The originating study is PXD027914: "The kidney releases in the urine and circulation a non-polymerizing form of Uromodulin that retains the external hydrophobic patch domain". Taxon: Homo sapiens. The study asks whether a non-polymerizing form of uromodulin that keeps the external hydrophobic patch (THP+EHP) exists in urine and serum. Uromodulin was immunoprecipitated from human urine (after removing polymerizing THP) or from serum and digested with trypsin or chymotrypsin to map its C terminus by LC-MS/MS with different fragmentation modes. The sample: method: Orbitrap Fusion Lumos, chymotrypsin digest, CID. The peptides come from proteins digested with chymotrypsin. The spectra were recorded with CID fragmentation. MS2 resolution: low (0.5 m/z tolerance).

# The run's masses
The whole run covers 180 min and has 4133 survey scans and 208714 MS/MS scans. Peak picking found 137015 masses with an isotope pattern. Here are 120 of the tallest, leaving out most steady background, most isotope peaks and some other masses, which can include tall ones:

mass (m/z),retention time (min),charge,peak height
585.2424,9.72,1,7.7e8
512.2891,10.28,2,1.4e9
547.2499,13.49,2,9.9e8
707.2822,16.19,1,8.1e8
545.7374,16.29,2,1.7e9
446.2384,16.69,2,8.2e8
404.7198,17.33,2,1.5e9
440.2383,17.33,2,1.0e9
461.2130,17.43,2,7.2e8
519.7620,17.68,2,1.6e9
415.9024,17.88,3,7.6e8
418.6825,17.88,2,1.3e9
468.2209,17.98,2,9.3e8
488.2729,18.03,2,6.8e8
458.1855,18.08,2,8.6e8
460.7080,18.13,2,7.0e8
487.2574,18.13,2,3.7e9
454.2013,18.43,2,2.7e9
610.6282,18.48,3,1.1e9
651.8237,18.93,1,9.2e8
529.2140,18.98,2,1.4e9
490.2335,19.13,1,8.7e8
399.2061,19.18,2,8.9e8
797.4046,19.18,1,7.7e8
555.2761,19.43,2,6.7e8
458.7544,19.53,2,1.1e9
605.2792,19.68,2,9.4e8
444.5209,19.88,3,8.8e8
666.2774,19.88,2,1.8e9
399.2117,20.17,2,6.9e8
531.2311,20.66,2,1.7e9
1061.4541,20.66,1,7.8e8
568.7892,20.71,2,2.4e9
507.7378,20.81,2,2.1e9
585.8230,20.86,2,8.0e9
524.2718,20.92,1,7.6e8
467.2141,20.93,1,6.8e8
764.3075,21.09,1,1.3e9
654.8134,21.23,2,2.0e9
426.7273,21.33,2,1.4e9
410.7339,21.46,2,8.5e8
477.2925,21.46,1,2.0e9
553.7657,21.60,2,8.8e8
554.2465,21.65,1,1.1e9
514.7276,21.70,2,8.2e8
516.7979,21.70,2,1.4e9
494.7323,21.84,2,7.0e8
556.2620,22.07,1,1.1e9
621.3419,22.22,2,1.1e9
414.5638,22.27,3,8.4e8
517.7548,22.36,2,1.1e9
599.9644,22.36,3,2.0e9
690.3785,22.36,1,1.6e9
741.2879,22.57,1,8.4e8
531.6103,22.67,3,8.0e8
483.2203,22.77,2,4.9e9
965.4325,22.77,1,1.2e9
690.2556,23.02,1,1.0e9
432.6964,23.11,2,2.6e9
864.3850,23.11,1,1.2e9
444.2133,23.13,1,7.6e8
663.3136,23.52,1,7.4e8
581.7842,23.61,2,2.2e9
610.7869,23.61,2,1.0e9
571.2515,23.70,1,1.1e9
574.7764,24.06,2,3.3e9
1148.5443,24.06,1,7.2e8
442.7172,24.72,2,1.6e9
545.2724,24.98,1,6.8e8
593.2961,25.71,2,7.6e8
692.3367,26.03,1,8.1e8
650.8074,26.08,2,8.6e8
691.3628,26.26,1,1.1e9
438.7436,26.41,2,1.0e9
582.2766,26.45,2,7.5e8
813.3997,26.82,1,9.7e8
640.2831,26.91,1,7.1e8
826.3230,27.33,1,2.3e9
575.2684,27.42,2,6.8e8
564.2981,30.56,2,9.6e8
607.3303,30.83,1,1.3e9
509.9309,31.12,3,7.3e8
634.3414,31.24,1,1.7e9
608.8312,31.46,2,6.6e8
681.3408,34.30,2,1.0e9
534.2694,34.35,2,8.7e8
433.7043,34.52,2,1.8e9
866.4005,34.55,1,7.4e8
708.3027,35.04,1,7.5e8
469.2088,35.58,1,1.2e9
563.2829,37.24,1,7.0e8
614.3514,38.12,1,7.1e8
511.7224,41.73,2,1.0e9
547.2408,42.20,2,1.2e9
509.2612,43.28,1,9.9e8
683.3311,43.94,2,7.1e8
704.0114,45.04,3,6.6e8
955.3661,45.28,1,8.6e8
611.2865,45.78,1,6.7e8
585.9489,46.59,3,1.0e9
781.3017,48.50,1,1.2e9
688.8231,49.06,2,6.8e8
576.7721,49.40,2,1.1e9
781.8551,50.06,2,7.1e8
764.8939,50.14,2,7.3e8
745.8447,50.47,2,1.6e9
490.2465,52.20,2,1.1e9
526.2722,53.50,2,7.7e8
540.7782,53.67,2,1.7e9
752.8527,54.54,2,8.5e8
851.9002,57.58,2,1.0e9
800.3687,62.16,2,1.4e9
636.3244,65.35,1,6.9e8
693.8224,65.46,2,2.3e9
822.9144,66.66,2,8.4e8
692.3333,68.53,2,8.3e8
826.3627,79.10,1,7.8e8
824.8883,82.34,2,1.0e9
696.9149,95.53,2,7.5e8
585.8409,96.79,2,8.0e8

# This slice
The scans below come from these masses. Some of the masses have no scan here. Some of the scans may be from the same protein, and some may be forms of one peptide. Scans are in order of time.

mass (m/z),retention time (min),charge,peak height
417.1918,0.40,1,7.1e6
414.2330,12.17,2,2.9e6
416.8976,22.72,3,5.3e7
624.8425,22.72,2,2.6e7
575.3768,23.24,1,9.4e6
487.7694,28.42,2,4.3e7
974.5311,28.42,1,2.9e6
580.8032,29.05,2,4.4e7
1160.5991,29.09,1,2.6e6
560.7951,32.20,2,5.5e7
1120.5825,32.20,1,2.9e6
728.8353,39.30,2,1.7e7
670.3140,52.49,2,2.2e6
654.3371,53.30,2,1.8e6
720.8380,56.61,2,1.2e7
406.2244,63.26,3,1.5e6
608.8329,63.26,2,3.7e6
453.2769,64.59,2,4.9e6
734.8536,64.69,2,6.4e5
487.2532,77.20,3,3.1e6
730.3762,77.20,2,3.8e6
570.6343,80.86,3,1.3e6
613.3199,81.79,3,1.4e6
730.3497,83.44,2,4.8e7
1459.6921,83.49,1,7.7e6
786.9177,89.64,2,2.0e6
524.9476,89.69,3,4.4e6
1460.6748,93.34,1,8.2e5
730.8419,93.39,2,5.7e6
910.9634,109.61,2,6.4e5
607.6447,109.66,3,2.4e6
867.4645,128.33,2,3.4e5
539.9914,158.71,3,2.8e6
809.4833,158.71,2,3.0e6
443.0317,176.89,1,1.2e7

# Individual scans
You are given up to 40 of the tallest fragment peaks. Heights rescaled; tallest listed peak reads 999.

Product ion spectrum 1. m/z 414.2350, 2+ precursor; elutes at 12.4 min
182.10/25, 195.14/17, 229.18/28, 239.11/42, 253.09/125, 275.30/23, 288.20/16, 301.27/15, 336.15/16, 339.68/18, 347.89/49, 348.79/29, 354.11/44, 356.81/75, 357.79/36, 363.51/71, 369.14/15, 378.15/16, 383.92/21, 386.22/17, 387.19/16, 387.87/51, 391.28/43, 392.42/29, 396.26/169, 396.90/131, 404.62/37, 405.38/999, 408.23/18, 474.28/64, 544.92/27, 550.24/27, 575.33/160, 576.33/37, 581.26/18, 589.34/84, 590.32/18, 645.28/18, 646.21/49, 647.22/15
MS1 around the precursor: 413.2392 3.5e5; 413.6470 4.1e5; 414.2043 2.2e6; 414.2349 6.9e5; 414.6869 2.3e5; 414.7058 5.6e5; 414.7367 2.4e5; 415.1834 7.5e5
Assigned peaks:
  474.28 y4
  589.34 y5
  239.11 b2
  354.11 b3
  405.38 prec-H2O++
  590.32 y5 isotope
Top hit: THDIITK
Assignment confidence: high
Competing matches: none close

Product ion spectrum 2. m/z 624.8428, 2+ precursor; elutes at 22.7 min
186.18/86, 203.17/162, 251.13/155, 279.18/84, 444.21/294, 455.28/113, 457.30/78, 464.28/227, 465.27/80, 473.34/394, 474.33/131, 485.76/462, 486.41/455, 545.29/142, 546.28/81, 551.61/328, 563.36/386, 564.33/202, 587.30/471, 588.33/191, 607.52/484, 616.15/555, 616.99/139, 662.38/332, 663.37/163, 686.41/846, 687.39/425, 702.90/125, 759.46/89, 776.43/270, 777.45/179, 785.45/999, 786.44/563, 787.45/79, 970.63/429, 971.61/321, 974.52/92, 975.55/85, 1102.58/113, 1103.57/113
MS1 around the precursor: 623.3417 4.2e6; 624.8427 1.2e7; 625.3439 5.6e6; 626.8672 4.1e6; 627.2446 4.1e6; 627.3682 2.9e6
Assigned peaks:
  473.34 y4
  587.30 y5
  686.41 y6
  785.45 y7
  457.30 y8++
  970.63 y9
  485.76 y9++
  551.61 y10++
  279.18 b2
  464.28 b4
  563.36 b5
  662.38 b6
  776.43 b7
  974.52 b9
  1102.58 b10
  455.28 y4-H2O
  545.29 b5-H2O
  759.46 b7-NH3
  251.13 a2
  616.15 prec-H2O++
  465.27 b4 isotope
  474.33 y4 isotope
  588.33 y5 isotope
  663.37 b6 isotope
  687.39 y6 isotope
  786.44 y7 isotope
  971.61 y9 isotope
Top hit: FMGKVVNPTQK
Assignment confidence: very high
Competing matches: none close

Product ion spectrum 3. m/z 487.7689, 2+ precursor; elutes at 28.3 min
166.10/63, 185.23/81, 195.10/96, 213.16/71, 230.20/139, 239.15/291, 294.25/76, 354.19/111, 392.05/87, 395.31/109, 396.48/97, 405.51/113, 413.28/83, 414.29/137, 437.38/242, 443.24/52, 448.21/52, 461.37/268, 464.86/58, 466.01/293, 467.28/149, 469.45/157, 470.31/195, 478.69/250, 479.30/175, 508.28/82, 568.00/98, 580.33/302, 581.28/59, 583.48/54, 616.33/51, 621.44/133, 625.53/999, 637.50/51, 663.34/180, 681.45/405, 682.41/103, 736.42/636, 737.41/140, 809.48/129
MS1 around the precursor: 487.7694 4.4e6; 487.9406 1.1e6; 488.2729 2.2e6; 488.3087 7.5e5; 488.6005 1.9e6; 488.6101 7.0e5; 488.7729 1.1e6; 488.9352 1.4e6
Against scan 1, this peptide measures about 147.07 Da heavier. Recurring here: that scan's b2 and b3. Shifted by that mass: that scan's y4 to 621.44 (y5 here), y5 to 736.42 (y6 here).
Assigned peaks:
  166.10 y1
  294.25 y2
  395.31 y3
  508.28 y4
  621.44 y5
  736.42 y6
  437.38 y7++
  239.15 b2
  354.19 b3
  467.28 b4
  580.33 b5
  681.45 b6
  809.48 b7
  405.51 b7++
  663.34 b6-H2O
  478.69 prec-H2O++
  581.28 b5 isotope
  682.41 b6 isotope
  737.41 y6 isotope
Top hit: THDIITKF
Assignment confidence: very high
Competing matches: none close

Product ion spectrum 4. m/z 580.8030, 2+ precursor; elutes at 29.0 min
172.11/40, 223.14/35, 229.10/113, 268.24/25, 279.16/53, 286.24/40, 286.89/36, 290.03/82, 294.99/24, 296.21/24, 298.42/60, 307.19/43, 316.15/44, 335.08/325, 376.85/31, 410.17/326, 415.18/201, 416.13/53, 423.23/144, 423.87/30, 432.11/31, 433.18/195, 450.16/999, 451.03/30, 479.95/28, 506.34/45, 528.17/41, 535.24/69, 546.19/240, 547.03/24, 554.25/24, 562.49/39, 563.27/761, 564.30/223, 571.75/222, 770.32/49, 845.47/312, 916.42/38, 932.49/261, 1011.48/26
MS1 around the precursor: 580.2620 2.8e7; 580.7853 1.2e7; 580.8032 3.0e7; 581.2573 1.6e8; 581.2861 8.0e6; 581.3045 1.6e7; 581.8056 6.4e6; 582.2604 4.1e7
Assigned peaks:
  229.10 y2
  316.15 y3
  916.42 y8
  845.47 b7
  423.23 b7++
  932.49 b8
  528.17 y5-NH3
  770.32 y7-NH3
  571.75 prec-H2O++
Top hit: MIEQNTKSPL
Assignment confidence: high
Competing matches: none close

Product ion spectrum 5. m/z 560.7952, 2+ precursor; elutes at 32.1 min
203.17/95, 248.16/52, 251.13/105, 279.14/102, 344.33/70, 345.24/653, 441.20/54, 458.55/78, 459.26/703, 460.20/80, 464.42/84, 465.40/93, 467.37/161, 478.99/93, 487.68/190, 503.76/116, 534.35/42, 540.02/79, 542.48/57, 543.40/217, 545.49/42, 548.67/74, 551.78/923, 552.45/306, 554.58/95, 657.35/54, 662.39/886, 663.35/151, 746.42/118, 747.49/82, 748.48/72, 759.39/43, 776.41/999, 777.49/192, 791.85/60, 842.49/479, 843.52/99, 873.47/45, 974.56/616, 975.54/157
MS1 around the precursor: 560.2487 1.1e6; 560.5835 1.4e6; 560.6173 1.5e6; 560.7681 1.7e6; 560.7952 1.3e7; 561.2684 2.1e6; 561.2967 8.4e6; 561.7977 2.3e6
Against scan 2, this peptide measures about 128.10 Da lighter. The peaks in common include that scan's b2, b4, b6, b7 and b9. Shifted by that mass: scan 2's y4 to 345.24 (y3 here), y5 to 459.26 (y4 here), y7 to 657.35 (y6 here), y9 to 842.49 (y8 here).
Assigned peaks:
  248.16 y2
  345.24 y3
  459.26 y4
  657.35 y6
  842.49 y8
  279.14 b2
  464.42 b4
  662.39 b6
  776.41 b7
  873.47 b8
  974.56 b9
  441.20 y4-H2O
  759.39 b7-NH3
  251.13 a2
  487.68 y9++ or b9++
  551.78 prec-H2O++
  460.20 y4 isotope
  663.35 b6 isotope
  777.49 b7 isotope
  843.52 y8 isotope
  975.54 b9 isotope
Top hit: FMGKVVNPTQ
Assignment confidence: very high
Competing matches: none close

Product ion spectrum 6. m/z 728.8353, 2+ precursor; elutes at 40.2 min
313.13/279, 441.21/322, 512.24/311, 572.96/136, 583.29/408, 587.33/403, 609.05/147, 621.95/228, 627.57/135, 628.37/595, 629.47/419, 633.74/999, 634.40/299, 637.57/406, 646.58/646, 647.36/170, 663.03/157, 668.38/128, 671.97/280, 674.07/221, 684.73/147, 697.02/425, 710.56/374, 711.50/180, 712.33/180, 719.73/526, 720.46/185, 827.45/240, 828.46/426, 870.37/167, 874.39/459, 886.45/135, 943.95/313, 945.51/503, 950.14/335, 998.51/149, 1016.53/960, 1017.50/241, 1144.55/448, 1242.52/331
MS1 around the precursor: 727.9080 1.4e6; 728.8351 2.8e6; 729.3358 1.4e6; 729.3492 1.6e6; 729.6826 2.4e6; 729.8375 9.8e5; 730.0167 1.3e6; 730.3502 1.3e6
Assigned peaks:
  313.13 y2
  441.21 y4
  512.24 y5
  583.29 y6
  712.33 y7
  870.37 y9
  998.51 y10
  1242.52 y12
  621.95 y12++
  587.33 b5
  874.39 b8
  945.51 b9
  1016.53 b10
  1144.55 b12
  572.96 b12++
  719.73 prec-H2O++
  1017.50 b10 isotope
Top hit: TIDEKGTEAAGAM(+15.99)F
Assignment confidence: very high
Competing matches: none close

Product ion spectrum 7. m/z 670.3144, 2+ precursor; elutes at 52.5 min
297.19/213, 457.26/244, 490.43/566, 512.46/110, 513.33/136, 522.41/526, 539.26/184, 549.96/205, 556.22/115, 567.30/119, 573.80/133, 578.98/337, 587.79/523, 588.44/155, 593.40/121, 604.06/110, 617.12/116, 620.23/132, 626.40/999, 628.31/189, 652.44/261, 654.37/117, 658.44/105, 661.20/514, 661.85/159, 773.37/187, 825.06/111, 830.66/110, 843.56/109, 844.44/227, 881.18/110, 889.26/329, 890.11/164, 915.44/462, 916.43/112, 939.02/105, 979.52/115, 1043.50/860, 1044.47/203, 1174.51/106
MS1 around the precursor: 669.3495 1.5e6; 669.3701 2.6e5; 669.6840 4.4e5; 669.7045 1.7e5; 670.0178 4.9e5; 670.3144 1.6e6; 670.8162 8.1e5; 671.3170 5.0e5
Assigned peaks:
  297.19 y2
  567.30 y6
  556.22 y11++
  773.37 b7
  844.44 b8
  915.44 b9
  1043.50 b11
  522.41 b11++
  1174.51 b12
  587.79 b12++
  626.40 b6-H2O
  661.20 prec-H2O++
  916.43 b9 isotope
  1044.47 b11 isotope
Top hit: IDEKGTEAAGAMF
Assignment confidence: very high
Competing matches: none close

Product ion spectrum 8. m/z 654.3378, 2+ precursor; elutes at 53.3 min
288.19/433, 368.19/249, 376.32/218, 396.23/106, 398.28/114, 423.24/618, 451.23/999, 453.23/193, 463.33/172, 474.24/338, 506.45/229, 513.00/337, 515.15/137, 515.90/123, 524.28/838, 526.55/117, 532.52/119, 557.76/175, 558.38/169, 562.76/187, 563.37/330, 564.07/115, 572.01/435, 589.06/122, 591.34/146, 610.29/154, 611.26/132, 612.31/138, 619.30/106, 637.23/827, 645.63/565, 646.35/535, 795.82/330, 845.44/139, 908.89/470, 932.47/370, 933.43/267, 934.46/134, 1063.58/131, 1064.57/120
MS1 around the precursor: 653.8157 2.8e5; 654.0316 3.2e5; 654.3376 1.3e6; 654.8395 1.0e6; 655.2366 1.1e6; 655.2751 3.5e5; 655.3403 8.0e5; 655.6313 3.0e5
Against scan 4, this peptide measures about 147.07 Da heavier. Shared peaks include that scan's b7, b7++ and b8. Shifted by that mass: that scan's y2 to 376.32 (y3 here), y3 to 463.33 (y4 here), y8 to 1063.58 (y9 here).
Assigned peaks:
  376.32 y3
  463.33 y4
  591.34 y5
  1063.58 y9
  532.52 y9++
  589.06 y10++
  845.44 b7
  423.24 b7++
  932.47 b8
  572.01 b10++
  474.24 a4
  645.63 prec-H2O++
  933.43 b8 isotope
Top hit: MIEQNTKSPLF
Assignment confidence: very high
Competing matches: none close

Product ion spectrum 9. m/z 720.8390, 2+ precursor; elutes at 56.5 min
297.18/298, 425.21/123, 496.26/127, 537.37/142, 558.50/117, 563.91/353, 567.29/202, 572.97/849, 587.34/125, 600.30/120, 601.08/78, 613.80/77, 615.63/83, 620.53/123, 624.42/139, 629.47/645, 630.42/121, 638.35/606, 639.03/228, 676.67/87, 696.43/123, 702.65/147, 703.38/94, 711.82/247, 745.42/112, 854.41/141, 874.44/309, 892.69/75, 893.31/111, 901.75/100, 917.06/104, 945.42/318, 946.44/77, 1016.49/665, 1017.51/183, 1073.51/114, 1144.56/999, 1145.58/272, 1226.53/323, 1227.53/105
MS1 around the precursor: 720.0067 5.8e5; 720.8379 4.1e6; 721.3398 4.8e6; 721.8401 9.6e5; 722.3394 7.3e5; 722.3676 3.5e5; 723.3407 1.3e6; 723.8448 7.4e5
Against scan 6, this peptide measures about 15.99 Da lighter. Recurring here: scan 6's b5, b8, b9, b10, b12 and b12++. Moved by the same mass: scan 6's y2 to 297.18, y4 to 425.21, y5 to 496.26, y6 to 567.29, y7 to 696.43.
Assigned peaks:
  297.18 y2
  425.21 y4
  496.26 y5
  567.29 y6
  696.43 y7
  854.41 y9
  1226.53 y12
  613.80 y12++
  587.34 b5
  745.42 b7
  874.44 b8
  945.42 b9
  1016.49 b10
  1073.51 b11
  537.37 b11++
  1144.56 b12
  572.97 b12++
  638.35 b13++
  711.82 prec-H2O++
  946.44 b9 isotope
  1017.51 b10 isotope
  1145.58 b12 isotope
  1227.53 y12 isotope
Top hit: TIDEKGTEAAGAMF
Assignment confidence: very high
Competing matches: none close

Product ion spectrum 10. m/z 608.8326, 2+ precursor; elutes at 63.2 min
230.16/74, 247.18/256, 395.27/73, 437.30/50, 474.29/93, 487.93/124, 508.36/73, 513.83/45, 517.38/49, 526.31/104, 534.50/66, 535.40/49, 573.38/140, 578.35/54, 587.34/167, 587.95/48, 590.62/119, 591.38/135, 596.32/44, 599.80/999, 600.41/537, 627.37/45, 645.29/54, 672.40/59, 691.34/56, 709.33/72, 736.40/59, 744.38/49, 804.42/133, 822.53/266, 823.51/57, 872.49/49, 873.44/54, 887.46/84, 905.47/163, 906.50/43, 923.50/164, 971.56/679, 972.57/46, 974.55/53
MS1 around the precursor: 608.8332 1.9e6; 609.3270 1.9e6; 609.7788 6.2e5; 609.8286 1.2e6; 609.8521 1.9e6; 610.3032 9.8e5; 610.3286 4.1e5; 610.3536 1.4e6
Compared with scan 3, the neutral mass is about 242.13 Da heavier. Shared peaks include scan 3's y3, y4, y6 and y7++. Shifted by that mass, divided by the ion's charge: scan 3's b3 to 596.32 (b5 here), b4 to 709.33 (b6 here), b5 to 822.53 (b7 here), b6 to 923.50 (b8 here), b7++ to 526.31 (b9++ here).
Assigned peaks:
  395.27 y3
  508.36 y4
  736.40 y6
  873.44 y7
  437.30 y7++
  974.55 y8
  487.93 y8++
  596.32 b5
  709.33 b6
  822.53 b7
  923.50 b8
  526.31 b9++
  578.35 b5-H2O
  691.34 b6-H2O
  804.42 b7-H2O
  905.47 b8-H2O
  599.80 prec-H2O++
  823.51 b7 isotope
Top hit: ELTHDIITKF
Assignment confidence: very high
Competing matches: none close

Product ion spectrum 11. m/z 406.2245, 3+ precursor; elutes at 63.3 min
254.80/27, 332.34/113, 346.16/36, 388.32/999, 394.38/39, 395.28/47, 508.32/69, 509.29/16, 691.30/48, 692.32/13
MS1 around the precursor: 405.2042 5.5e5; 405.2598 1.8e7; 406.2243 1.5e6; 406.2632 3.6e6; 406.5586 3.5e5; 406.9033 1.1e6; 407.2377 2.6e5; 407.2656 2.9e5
Assigned peaks:
  395.28 y3
  508.32 y4
  254.80 y4++
  691.30 b6-H2O
  346.16 b6-H2O++
  509.29 y4 isotope
  692.32 b6-H2O isotope
Top hit: ELTHDIITKF
Assignment confidence: low
Competing matches: none close

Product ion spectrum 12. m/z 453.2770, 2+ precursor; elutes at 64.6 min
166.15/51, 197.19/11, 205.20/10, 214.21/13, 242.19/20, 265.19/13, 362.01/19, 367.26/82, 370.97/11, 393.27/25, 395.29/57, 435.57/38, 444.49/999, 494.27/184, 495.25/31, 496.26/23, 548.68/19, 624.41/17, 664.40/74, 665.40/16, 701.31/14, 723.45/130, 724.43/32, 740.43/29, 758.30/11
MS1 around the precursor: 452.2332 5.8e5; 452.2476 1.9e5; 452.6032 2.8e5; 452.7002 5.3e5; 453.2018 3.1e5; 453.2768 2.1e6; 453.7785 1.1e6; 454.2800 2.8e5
Assigned peaks:
  166.15 y1
  265.19 y2
  393.27 y3
  494.27 y4
  664.40 y6
  242.19 b2
  740.43 b7
  395.29 b4-NH3
  624.41 b6-NH3
  723.45 b7-NH3
  214.21 a2
  444.49 prec-H2O++
  665.40 y6 isotope
  724.43 b7-NH3 isotope
Top hit: QLGITKVF
Assignment confidence: very high
Competing matches: none close

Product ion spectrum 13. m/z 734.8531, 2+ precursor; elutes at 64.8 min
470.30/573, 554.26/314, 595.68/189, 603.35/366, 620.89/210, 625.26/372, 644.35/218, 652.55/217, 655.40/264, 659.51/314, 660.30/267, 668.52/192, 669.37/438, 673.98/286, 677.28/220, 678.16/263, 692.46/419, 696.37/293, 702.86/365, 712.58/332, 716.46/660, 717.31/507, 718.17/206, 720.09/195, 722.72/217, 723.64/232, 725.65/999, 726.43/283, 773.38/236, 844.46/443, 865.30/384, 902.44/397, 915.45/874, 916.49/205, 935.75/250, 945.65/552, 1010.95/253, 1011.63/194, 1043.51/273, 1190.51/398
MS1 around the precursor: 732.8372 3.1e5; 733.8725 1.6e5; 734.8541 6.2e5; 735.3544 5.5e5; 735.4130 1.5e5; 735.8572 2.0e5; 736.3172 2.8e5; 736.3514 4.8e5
Compared with scan 7, this peptide measures about 129.08 Da heavier. The peaks in common include scan 7's b7, b8, b9 and b11. Moved by the same mass, divided by the ion's charge: scan 7's y6 to 696.37 (y7 here), y11++ to 620.89 (y12++ here).
Assigned peaks:
  554.26 y5
  625.26 y6
  696.37 y7
  620.89 y12++
  644.35 b6
  773.38 b7
  844.46 b8
  915.45 b9
  1043.51 b11
  1190.51 b12
  669.37 b13++ or y13-H2O++
  725.65 prec-H2O++
  916.49 b9 isotope
Top hit: IDEKGTEAAGAM(+15.99)FL
Assignment confidence: very high
Competing matches: none close

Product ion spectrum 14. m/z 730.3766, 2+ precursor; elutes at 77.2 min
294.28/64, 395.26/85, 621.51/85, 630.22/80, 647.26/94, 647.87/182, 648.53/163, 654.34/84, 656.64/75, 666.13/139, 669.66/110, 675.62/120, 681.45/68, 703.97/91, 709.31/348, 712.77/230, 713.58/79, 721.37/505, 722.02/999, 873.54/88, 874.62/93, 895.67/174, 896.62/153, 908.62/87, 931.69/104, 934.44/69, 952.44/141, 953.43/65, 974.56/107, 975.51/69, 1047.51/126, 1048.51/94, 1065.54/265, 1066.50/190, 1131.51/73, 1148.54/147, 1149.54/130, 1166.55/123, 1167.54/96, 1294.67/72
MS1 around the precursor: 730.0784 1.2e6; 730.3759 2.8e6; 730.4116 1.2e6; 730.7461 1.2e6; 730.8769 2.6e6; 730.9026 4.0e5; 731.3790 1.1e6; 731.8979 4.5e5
Against scan 10, the neutral mass is about 243.09 Da heavier. Recurring here: scan 10's y3, y7 and y8. Moved by the same mass, divided by the ion's charge: that scan's b6 to 952.44 (b8 here), b7 to 1065.54 (b9 here), b8 to 1166.55 (b10 here), b9++ to 647.87 (b11++ here).
Assigned peaks:
  294.28 y2
  395.26 y3
  621.51 y5
  873.54 y7
  974.56 y8
  666.13 y11++
  952.44 b8
  1065.54 b9
  1166.55 b10
  1294.67 b11
  647.87 b11++
  934.44 b8-H2O
  1047.51 b9-H2O
  1148.54 b10-H2O
  721.37 prec-H2O++
  953.43 b8 isotope
  975.51 y8 isotope
  1066.50 b9 isotope
  1167.54 b10 isotope
Top hit: ENELTHDIITKF
Assignment confidence: very high
Competing matches: none close

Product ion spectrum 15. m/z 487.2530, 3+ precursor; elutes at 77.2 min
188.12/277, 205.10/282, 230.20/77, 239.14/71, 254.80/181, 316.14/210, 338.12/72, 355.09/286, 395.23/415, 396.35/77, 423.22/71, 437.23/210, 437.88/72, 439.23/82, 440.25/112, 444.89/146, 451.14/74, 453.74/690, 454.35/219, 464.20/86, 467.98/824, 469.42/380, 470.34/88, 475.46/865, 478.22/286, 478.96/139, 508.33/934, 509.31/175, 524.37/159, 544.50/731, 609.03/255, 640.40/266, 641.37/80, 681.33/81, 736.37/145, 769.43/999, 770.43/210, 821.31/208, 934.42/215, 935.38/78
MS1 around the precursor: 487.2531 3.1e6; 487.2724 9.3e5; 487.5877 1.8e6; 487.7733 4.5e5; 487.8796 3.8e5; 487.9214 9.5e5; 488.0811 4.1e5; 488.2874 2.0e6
Against scan 10, the neutral mass is about 243.09 Da heavier. The peaks in common include that scan's y3, y4, y6 and y7++. Moved by the same mass, divided by the ion's charge: that scan's y8++ to 609.03 (y10++ here).
Assigned peaks:
  395.23 y3
  508.33 y4
  254.80 y4++
  736.37 y6
  437.23 y7++
  544.50 y9++
  609.03 y10++
  478.96 y8-H2O++
  355.09 b3-H2O
  821.31 b7-H2O
  934.42 b8-H2O
  524.37 b9-H2O++
  396.35 y3 isotope
  509.31 y4 isotope
Top hit: ENELTHDIITKF
Assignment confidence: very high
Competing matches: none close

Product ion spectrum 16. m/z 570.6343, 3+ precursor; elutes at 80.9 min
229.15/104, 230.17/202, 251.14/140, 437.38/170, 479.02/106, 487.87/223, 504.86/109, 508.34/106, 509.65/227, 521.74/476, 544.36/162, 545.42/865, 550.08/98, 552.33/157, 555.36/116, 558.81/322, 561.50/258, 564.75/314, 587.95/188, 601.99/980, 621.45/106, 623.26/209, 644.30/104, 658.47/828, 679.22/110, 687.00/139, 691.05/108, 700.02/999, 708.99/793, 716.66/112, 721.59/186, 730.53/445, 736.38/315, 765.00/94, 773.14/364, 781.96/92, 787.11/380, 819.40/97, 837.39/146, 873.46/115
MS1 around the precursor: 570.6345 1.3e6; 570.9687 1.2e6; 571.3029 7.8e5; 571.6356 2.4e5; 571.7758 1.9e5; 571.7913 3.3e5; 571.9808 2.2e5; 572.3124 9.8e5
Against scan 14, the neutral mass is about 250.14 Da heavier. Recurring here: scan 14's y5 and y7. Shifted by that mass, divided by the ion's charge: that scan's b11++ to 773.14 (b13++ here).
Assigned peaks:
  508.34 y4
  621.45 y5
  873.46 y7
  437.38 y7++
  544.36 y9++
  730.53 y12++
  787.11 y13++
  251.14 b2
  623.26 b5
  837.39 b7
  545.42 b9++
  601.99 b10++
  658.47 b11++
  708.99 b12++
  773.14 b13++
  819.40 b7-H2O
  700.02 b12-H2O++
  487.87 y8++ or b8++
  736.38 y6 or b6
  564.75 prec-H2O+++
Top hit: HLENELTHDIITKF
Assignment confidence: very high
Competing matches: none close

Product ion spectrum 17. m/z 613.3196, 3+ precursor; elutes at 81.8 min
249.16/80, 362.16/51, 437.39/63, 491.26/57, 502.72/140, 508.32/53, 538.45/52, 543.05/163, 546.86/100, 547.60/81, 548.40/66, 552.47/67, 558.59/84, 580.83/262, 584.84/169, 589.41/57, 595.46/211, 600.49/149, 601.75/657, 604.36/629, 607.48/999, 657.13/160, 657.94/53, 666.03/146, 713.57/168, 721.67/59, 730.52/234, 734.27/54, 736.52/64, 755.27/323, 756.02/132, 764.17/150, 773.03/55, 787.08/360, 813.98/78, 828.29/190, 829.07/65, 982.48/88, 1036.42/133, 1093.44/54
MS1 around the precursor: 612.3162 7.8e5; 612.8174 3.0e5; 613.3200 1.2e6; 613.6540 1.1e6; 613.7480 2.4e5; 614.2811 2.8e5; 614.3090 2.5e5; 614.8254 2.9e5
Compared with scan 16, the neutral mass is about 128.06 Da heavier. Recurring here: that scan's y7++, y12++ and y13++. Shifted by that mass, divided by the ion's charge: that scan's b12++ to 773.03 (b13++ here).
Assigned peaks:
  736.52 y6
  437.39 y7++
  730.52 y12++
  787.08 y13++
  773.03 b13++
  558.59 b14+++
  249.16 b2-NH3
  362.16 b3-NH3
  734.27 b6-NH3
  543.05 b9-H2O++
  713.57 b12-H2O++
  764.17 b13-H2O++
  600.49 b10-H2O++ or y10-NH3++
  604.36 b5-H2O or y5-NH3
  666.03 y11++ or b11++
  828.29 b14-H2O++ or b14-NH3++
  607.48 prec-H2O+++
Top hit: QHLENELTHDIITKF
Assignment confidence: very high
Competing matches: none close

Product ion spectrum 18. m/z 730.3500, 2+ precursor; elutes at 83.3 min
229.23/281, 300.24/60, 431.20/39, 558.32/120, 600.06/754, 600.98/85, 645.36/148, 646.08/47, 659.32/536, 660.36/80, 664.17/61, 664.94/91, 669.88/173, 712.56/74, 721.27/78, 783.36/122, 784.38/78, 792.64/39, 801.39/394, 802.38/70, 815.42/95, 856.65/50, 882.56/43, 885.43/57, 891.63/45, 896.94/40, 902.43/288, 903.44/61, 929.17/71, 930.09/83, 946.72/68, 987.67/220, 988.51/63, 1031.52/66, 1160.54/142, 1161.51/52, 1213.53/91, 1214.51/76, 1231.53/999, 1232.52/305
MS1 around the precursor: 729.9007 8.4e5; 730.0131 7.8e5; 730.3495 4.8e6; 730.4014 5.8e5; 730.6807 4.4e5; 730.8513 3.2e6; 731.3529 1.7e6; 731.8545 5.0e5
Assigned peaks:
  229.23 y2
  300.24 y3
  659.32 y6
  815.42 y8
  645.36 b7
  801.39 b9
  1031.52 b11
  1160.54 b12
  1231.53 b13
  783.36 b9-H2O
  885.43 b10-NH3
  1213.53 b13-H2O
  558.32 y5 or b6
  902.43 y9 or b10
  721.27 prec-H2O++
  660.36 y6 isotope
  802.38 b9 isotope
  1161.51 b12 isotope
  1232.52 b13 isotope
Top hit: SNGADLSGVTEEAPL
Assignment confidence: very high
Competing matches: none close

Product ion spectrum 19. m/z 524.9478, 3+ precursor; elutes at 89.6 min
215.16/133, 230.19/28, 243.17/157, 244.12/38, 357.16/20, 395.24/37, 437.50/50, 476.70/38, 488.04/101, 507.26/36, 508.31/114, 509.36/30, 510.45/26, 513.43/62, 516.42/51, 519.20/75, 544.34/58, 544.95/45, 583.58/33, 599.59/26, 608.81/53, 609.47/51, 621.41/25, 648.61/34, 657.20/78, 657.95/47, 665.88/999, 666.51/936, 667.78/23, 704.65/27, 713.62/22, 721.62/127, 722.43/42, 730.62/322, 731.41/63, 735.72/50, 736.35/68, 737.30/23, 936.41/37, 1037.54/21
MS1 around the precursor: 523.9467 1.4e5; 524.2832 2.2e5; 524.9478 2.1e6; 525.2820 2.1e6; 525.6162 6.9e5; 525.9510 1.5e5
Against scan 14, this peptide measures about 113.08 Da heavier. Shared peaks include scan 14's y3, y5 and y11++. Shifted by that mass, divided by the ion's charge: that scan's b11++ to 704.65 (b12++ here).
Assigned peaks:
  395.24 y3
  508.31 y4
  621.41 y5
  736.35 y6
  437.50 y7++
  488.04 y8++
  544.34 y9++
  608.81 y10++
  665.88 y11++
  730.62 y12++
  243.17 b2
  357.16 b3
  476.70 b8++
  704.65 b12++
  721.62 y12-H2O++
  215.16 a2
  509.36 y4 isotope
  737.30 y6 isotope
Top hit: LENELTHDIITKF
Assignment confidence: high
Competing matches: none close

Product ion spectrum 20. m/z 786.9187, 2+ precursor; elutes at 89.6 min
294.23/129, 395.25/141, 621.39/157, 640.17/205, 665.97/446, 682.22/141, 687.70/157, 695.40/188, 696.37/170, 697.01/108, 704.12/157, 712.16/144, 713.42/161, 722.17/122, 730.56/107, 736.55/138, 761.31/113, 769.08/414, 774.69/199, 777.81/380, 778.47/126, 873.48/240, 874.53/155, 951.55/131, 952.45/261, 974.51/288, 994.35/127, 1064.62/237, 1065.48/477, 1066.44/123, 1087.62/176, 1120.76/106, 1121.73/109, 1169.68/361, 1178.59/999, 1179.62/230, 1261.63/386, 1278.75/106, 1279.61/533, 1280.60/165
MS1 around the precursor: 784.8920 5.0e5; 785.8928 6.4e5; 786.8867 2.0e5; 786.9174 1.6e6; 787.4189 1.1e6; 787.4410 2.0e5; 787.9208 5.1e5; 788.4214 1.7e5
The same neutral mass as scan 19, in a different charge state and at about the same time. Shared peaks include scan 19's y3, y5, y6, y11++ and y12++.
Assigned peaks:
  294.23 y2
  395.25 y3
  621.39 y5
  736.55 y6
  873.48 y7
  974.51 y8
  1087.62 y9
  665.97 y11++
  730.56 y12++
  952.45 b8
  1065.48 b9
  1178.59 b10
  1279.61 b11
  1261.63 b11-H2O
  777.81 prec-H2O++
  874.53 y7 isotope
  1066.44 b9 isotope
  1179.62 b10 isotope
  1280.60 b11 isotope
Top hit: LENELTHDIITKF
Assignment confidence: very high
Competing matches: none close

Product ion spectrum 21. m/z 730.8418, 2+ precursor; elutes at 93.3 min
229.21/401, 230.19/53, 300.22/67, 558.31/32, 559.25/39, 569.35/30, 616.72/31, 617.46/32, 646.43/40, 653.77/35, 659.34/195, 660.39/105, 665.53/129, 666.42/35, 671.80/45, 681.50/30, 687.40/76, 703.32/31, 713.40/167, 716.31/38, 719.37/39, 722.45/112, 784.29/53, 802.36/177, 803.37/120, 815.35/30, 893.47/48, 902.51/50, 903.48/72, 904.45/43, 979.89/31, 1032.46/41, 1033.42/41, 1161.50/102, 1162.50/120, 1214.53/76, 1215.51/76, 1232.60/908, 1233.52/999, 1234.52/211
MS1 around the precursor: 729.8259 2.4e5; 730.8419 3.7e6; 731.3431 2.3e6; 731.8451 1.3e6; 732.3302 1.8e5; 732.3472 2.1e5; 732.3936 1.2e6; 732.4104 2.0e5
Against scan 18, the neutral mass is about 0.98 Da heavier. Recurring here: that scan's y2, y3, y6 and y8.
Assigned peaks:
  229.21 y2
  300.22 y3
  558.31 y5
  659.34 y6
  815.35 y8
  902.51 y9
  559.25 b6
  646.43 b7
  703.32 b8
  802.36 b9
  903.48 b10
  1032.46 b11
  1161.50 b12
  1232.60 b13
  784.29 b9-H2O
  1214.53 b13-H2O
  660.39 y6 isotope
  904.45 b10 isotope
Top hit: SN(+0.98)GADLSGVTEEAPL
Assignment confidence: high
Competing matches: none close

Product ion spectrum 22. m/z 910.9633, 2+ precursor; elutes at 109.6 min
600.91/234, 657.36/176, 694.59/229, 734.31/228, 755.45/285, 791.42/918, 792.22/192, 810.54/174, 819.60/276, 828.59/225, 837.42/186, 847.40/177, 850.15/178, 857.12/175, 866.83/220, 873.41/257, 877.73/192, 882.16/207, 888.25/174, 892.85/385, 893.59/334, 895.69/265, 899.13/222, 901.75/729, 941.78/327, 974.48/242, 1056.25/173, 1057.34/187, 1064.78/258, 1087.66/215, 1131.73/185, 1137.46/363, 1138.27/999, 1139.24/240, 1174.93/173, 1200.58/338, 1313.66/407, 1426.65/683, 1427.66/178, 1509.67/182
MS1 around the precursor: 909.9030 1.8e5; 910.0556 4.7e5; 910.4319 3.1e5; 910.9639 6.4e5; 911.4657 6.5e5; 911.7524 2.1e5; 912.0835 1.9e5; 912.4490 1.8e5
Against scan 16, this peptide measures about 111.03 Da heavier. The peaks in common include that scan's y7. Shifted by that mass, divided by the ion's charge: that scan's b5 to 734.31 (b6 here), b9++ to 600.91 (b10++ here), b13++ to 828.59 (b14++ here).
Assigned peaks:
  873.41 y7
  974.48 y8
  1087.66 y9
  734.31 b6
  847.40 b7
  1200.58 b10
  600.91 b10++
  1313.66 b11
  1426.65 b12
  828.59 b14++
  1509.67 b13-H2O
  901.75 prec-H2O++
  1427.66 b12 isotope
Top hit: (-17.03)-QHLENELTHDIITKF
Assignment confidence: very high
Competing matches: none close

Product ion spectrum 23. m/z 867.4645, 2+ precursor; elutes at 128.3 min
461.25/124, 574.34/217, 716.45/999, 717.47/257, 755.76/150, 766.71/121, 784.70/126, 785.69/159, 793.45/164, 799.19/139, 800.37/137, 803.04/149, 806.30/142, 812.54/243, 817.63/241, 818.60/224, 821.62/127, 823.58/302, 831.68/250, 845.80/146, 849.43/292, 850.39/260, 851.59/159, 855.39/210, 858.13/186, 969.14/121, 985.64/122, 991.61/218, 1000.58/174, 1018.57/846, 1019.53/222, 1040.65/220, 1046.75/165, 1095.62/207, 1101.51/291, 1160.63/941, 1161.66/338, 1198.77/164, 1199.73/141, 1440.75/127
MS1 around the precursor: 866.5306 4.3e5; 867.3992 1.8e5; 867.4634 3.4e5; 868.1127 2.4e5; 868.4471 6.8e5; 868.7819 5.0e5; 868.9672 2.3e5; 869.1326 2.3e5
Assigned peaks:
  716.45 y6
  1160.63 y10
  461.25 b4
  574.34 b5
  1018.57 b9
  1440.75 b13
  1000.58 b9-H2O
  717.47 y6 isotope
  1019.53 b9 isotope
  1161.66 y10 isotope
Top hit: FLEAIPM(+15.99)SIPPEVKF
Assignment confidence: very high
Competing matches: none close

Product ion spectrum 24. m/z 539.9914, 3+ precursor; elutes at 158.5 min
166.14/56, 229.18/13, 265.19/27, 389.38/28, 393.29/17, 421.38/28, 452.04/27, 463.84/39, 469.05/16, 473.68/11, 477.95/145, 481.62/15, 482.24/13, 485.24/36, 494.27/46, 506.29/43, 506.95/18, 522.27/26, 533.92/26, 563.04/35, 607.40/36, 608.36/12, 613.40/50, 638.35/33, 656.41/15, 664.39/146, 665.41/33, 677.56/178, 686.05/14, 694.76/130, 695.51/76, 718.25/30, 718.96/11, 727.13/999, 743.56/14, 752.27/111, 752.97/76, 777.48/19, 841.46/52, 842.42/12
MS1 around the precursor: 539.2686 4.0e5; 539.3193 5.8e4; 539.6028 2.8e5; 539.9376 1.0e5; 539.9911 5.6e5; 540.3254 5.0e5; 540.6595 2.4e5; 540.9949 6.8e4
Compared with scan 12, this peptide measures about 712.41 Da heavier. Shared peaks include scan 12's y1, y2, y4 and y6.
Assigned peaks:
  166.14 y1
  265.19 y2
  494.27 y4
  607.40 y5
  664.39 y6
  777.48 y7
  389.38 y7++
  752.27 y14++
  656.41 b6
  841.46 b8
  421.38 b8++
  477.95 b9++
  506.29 b10++
  563.04 b11++
  613.40 b12++
  677.56 b13++
  727.13 b14++
  638.35 b6-H2O
  608.36 y5 isotope
  665.41 y6 isotope
  842.42 b8 isotope
Top hit: DLKSVLGQLGITKVF
Assignment confidence: very high
Competing matches: none close

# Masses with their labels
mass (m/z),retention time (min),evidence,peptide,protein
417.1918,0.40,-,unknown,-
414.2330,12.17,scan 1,THDIITK,SERPINA1
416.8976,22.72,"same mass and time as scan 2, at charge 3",FMGKVVNPTQK,SERPINA1
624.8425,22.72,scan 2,FMGKVVNPTQK,SERPINA1
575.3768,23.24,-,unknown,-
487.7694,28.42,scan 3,THDIITKF,SERPINA1
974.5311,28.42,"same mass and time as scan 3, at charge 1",THDIITKF,SERPINA1
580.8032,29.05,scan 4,MIEQNTKSPL,SERPINA1
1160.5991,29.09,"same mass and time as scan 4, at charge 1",MIEQNTKSPL,SERPINA1
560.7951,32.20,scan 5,FMGKVVNPTQ,SERPINA1
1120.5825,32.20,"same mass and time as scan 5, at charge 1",FMGKVVNPTQ,SERPINA1
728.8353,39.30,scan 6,TIDEKGTEAAGAM(+15.99)F,SERPINA1
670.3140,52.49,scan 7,IDEKGTEAAGAMF,SERPINA1
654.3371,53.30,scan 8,MIEQNTKSPLF,SERPINA1
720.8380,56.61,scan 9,TIDEKGTEAAGAMF,SERPINA1
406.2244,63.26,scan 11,ELTHDIITKF (uncertain),"SERPINA1, if the peptide is right"
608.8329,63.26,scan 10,ELTHDIITKF,SERPINA1
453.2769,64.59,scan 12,QLGITKVF,SERPINA1
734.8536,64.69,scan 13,IDEKGTEAAGAM(+15.99)FL,SERPINA1
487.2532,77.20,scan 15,ENELTHDIITKF,SERPINA1
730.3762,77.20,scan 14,ENELTHDIITKF,SERPINA1
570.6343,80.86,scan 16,HLENELTHDIITKF,SERPINA1
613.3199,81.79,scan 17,QHLENELTHDIITKF,SERPINA1
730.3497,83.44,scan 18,SNGADLSGVTEEAPL,SERPINA1
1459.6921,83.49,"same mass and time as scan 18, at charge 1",SNGADLSGVTEEAPL,SERPINA1
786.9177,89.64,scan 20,LENELTHDIITKF,SERPINA1
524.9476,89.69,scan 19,LENELTHDIITKF,SERPINA1
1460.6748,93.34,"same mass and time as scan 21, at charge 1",SN(+0.98)GADLSGVTEEAPL,SERPINA1
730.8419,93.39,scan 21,SN(+0.98)GADLSGVTEEAPL,SERPINA1
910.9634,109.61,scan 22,(-17.03)-QHLENELTHDIITKF,SERPINA1
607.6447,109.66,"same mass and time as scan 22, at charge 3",(-17.03)-QHLENELTHDIITKF,SERPINA1
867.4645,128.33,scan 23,FLEAIPM(+15.99)SIPPEVKF,SERPINA1
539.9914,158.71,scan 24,DLKSVLGQLGITKVF,SERPINA1
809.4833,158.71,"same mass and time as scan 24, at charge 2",DLKSVLGQLGITKVF,SERPINA1
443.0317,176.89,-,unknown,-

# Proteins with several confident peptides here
- Scans 1, 2, 3, 4, 5, 6, 7, 8, 9, 10, 12, 13, 14, 15, 16, 17, 18, 19, 20, 21, 22, 23 and 24: 18 peptides of Alpha-1-antitrypsin (SERPINA1, P01009). These scans cover residues 285-299, 322-351, 363-390 and 398-418 of its 418 residues. Scan 11 may belong here too.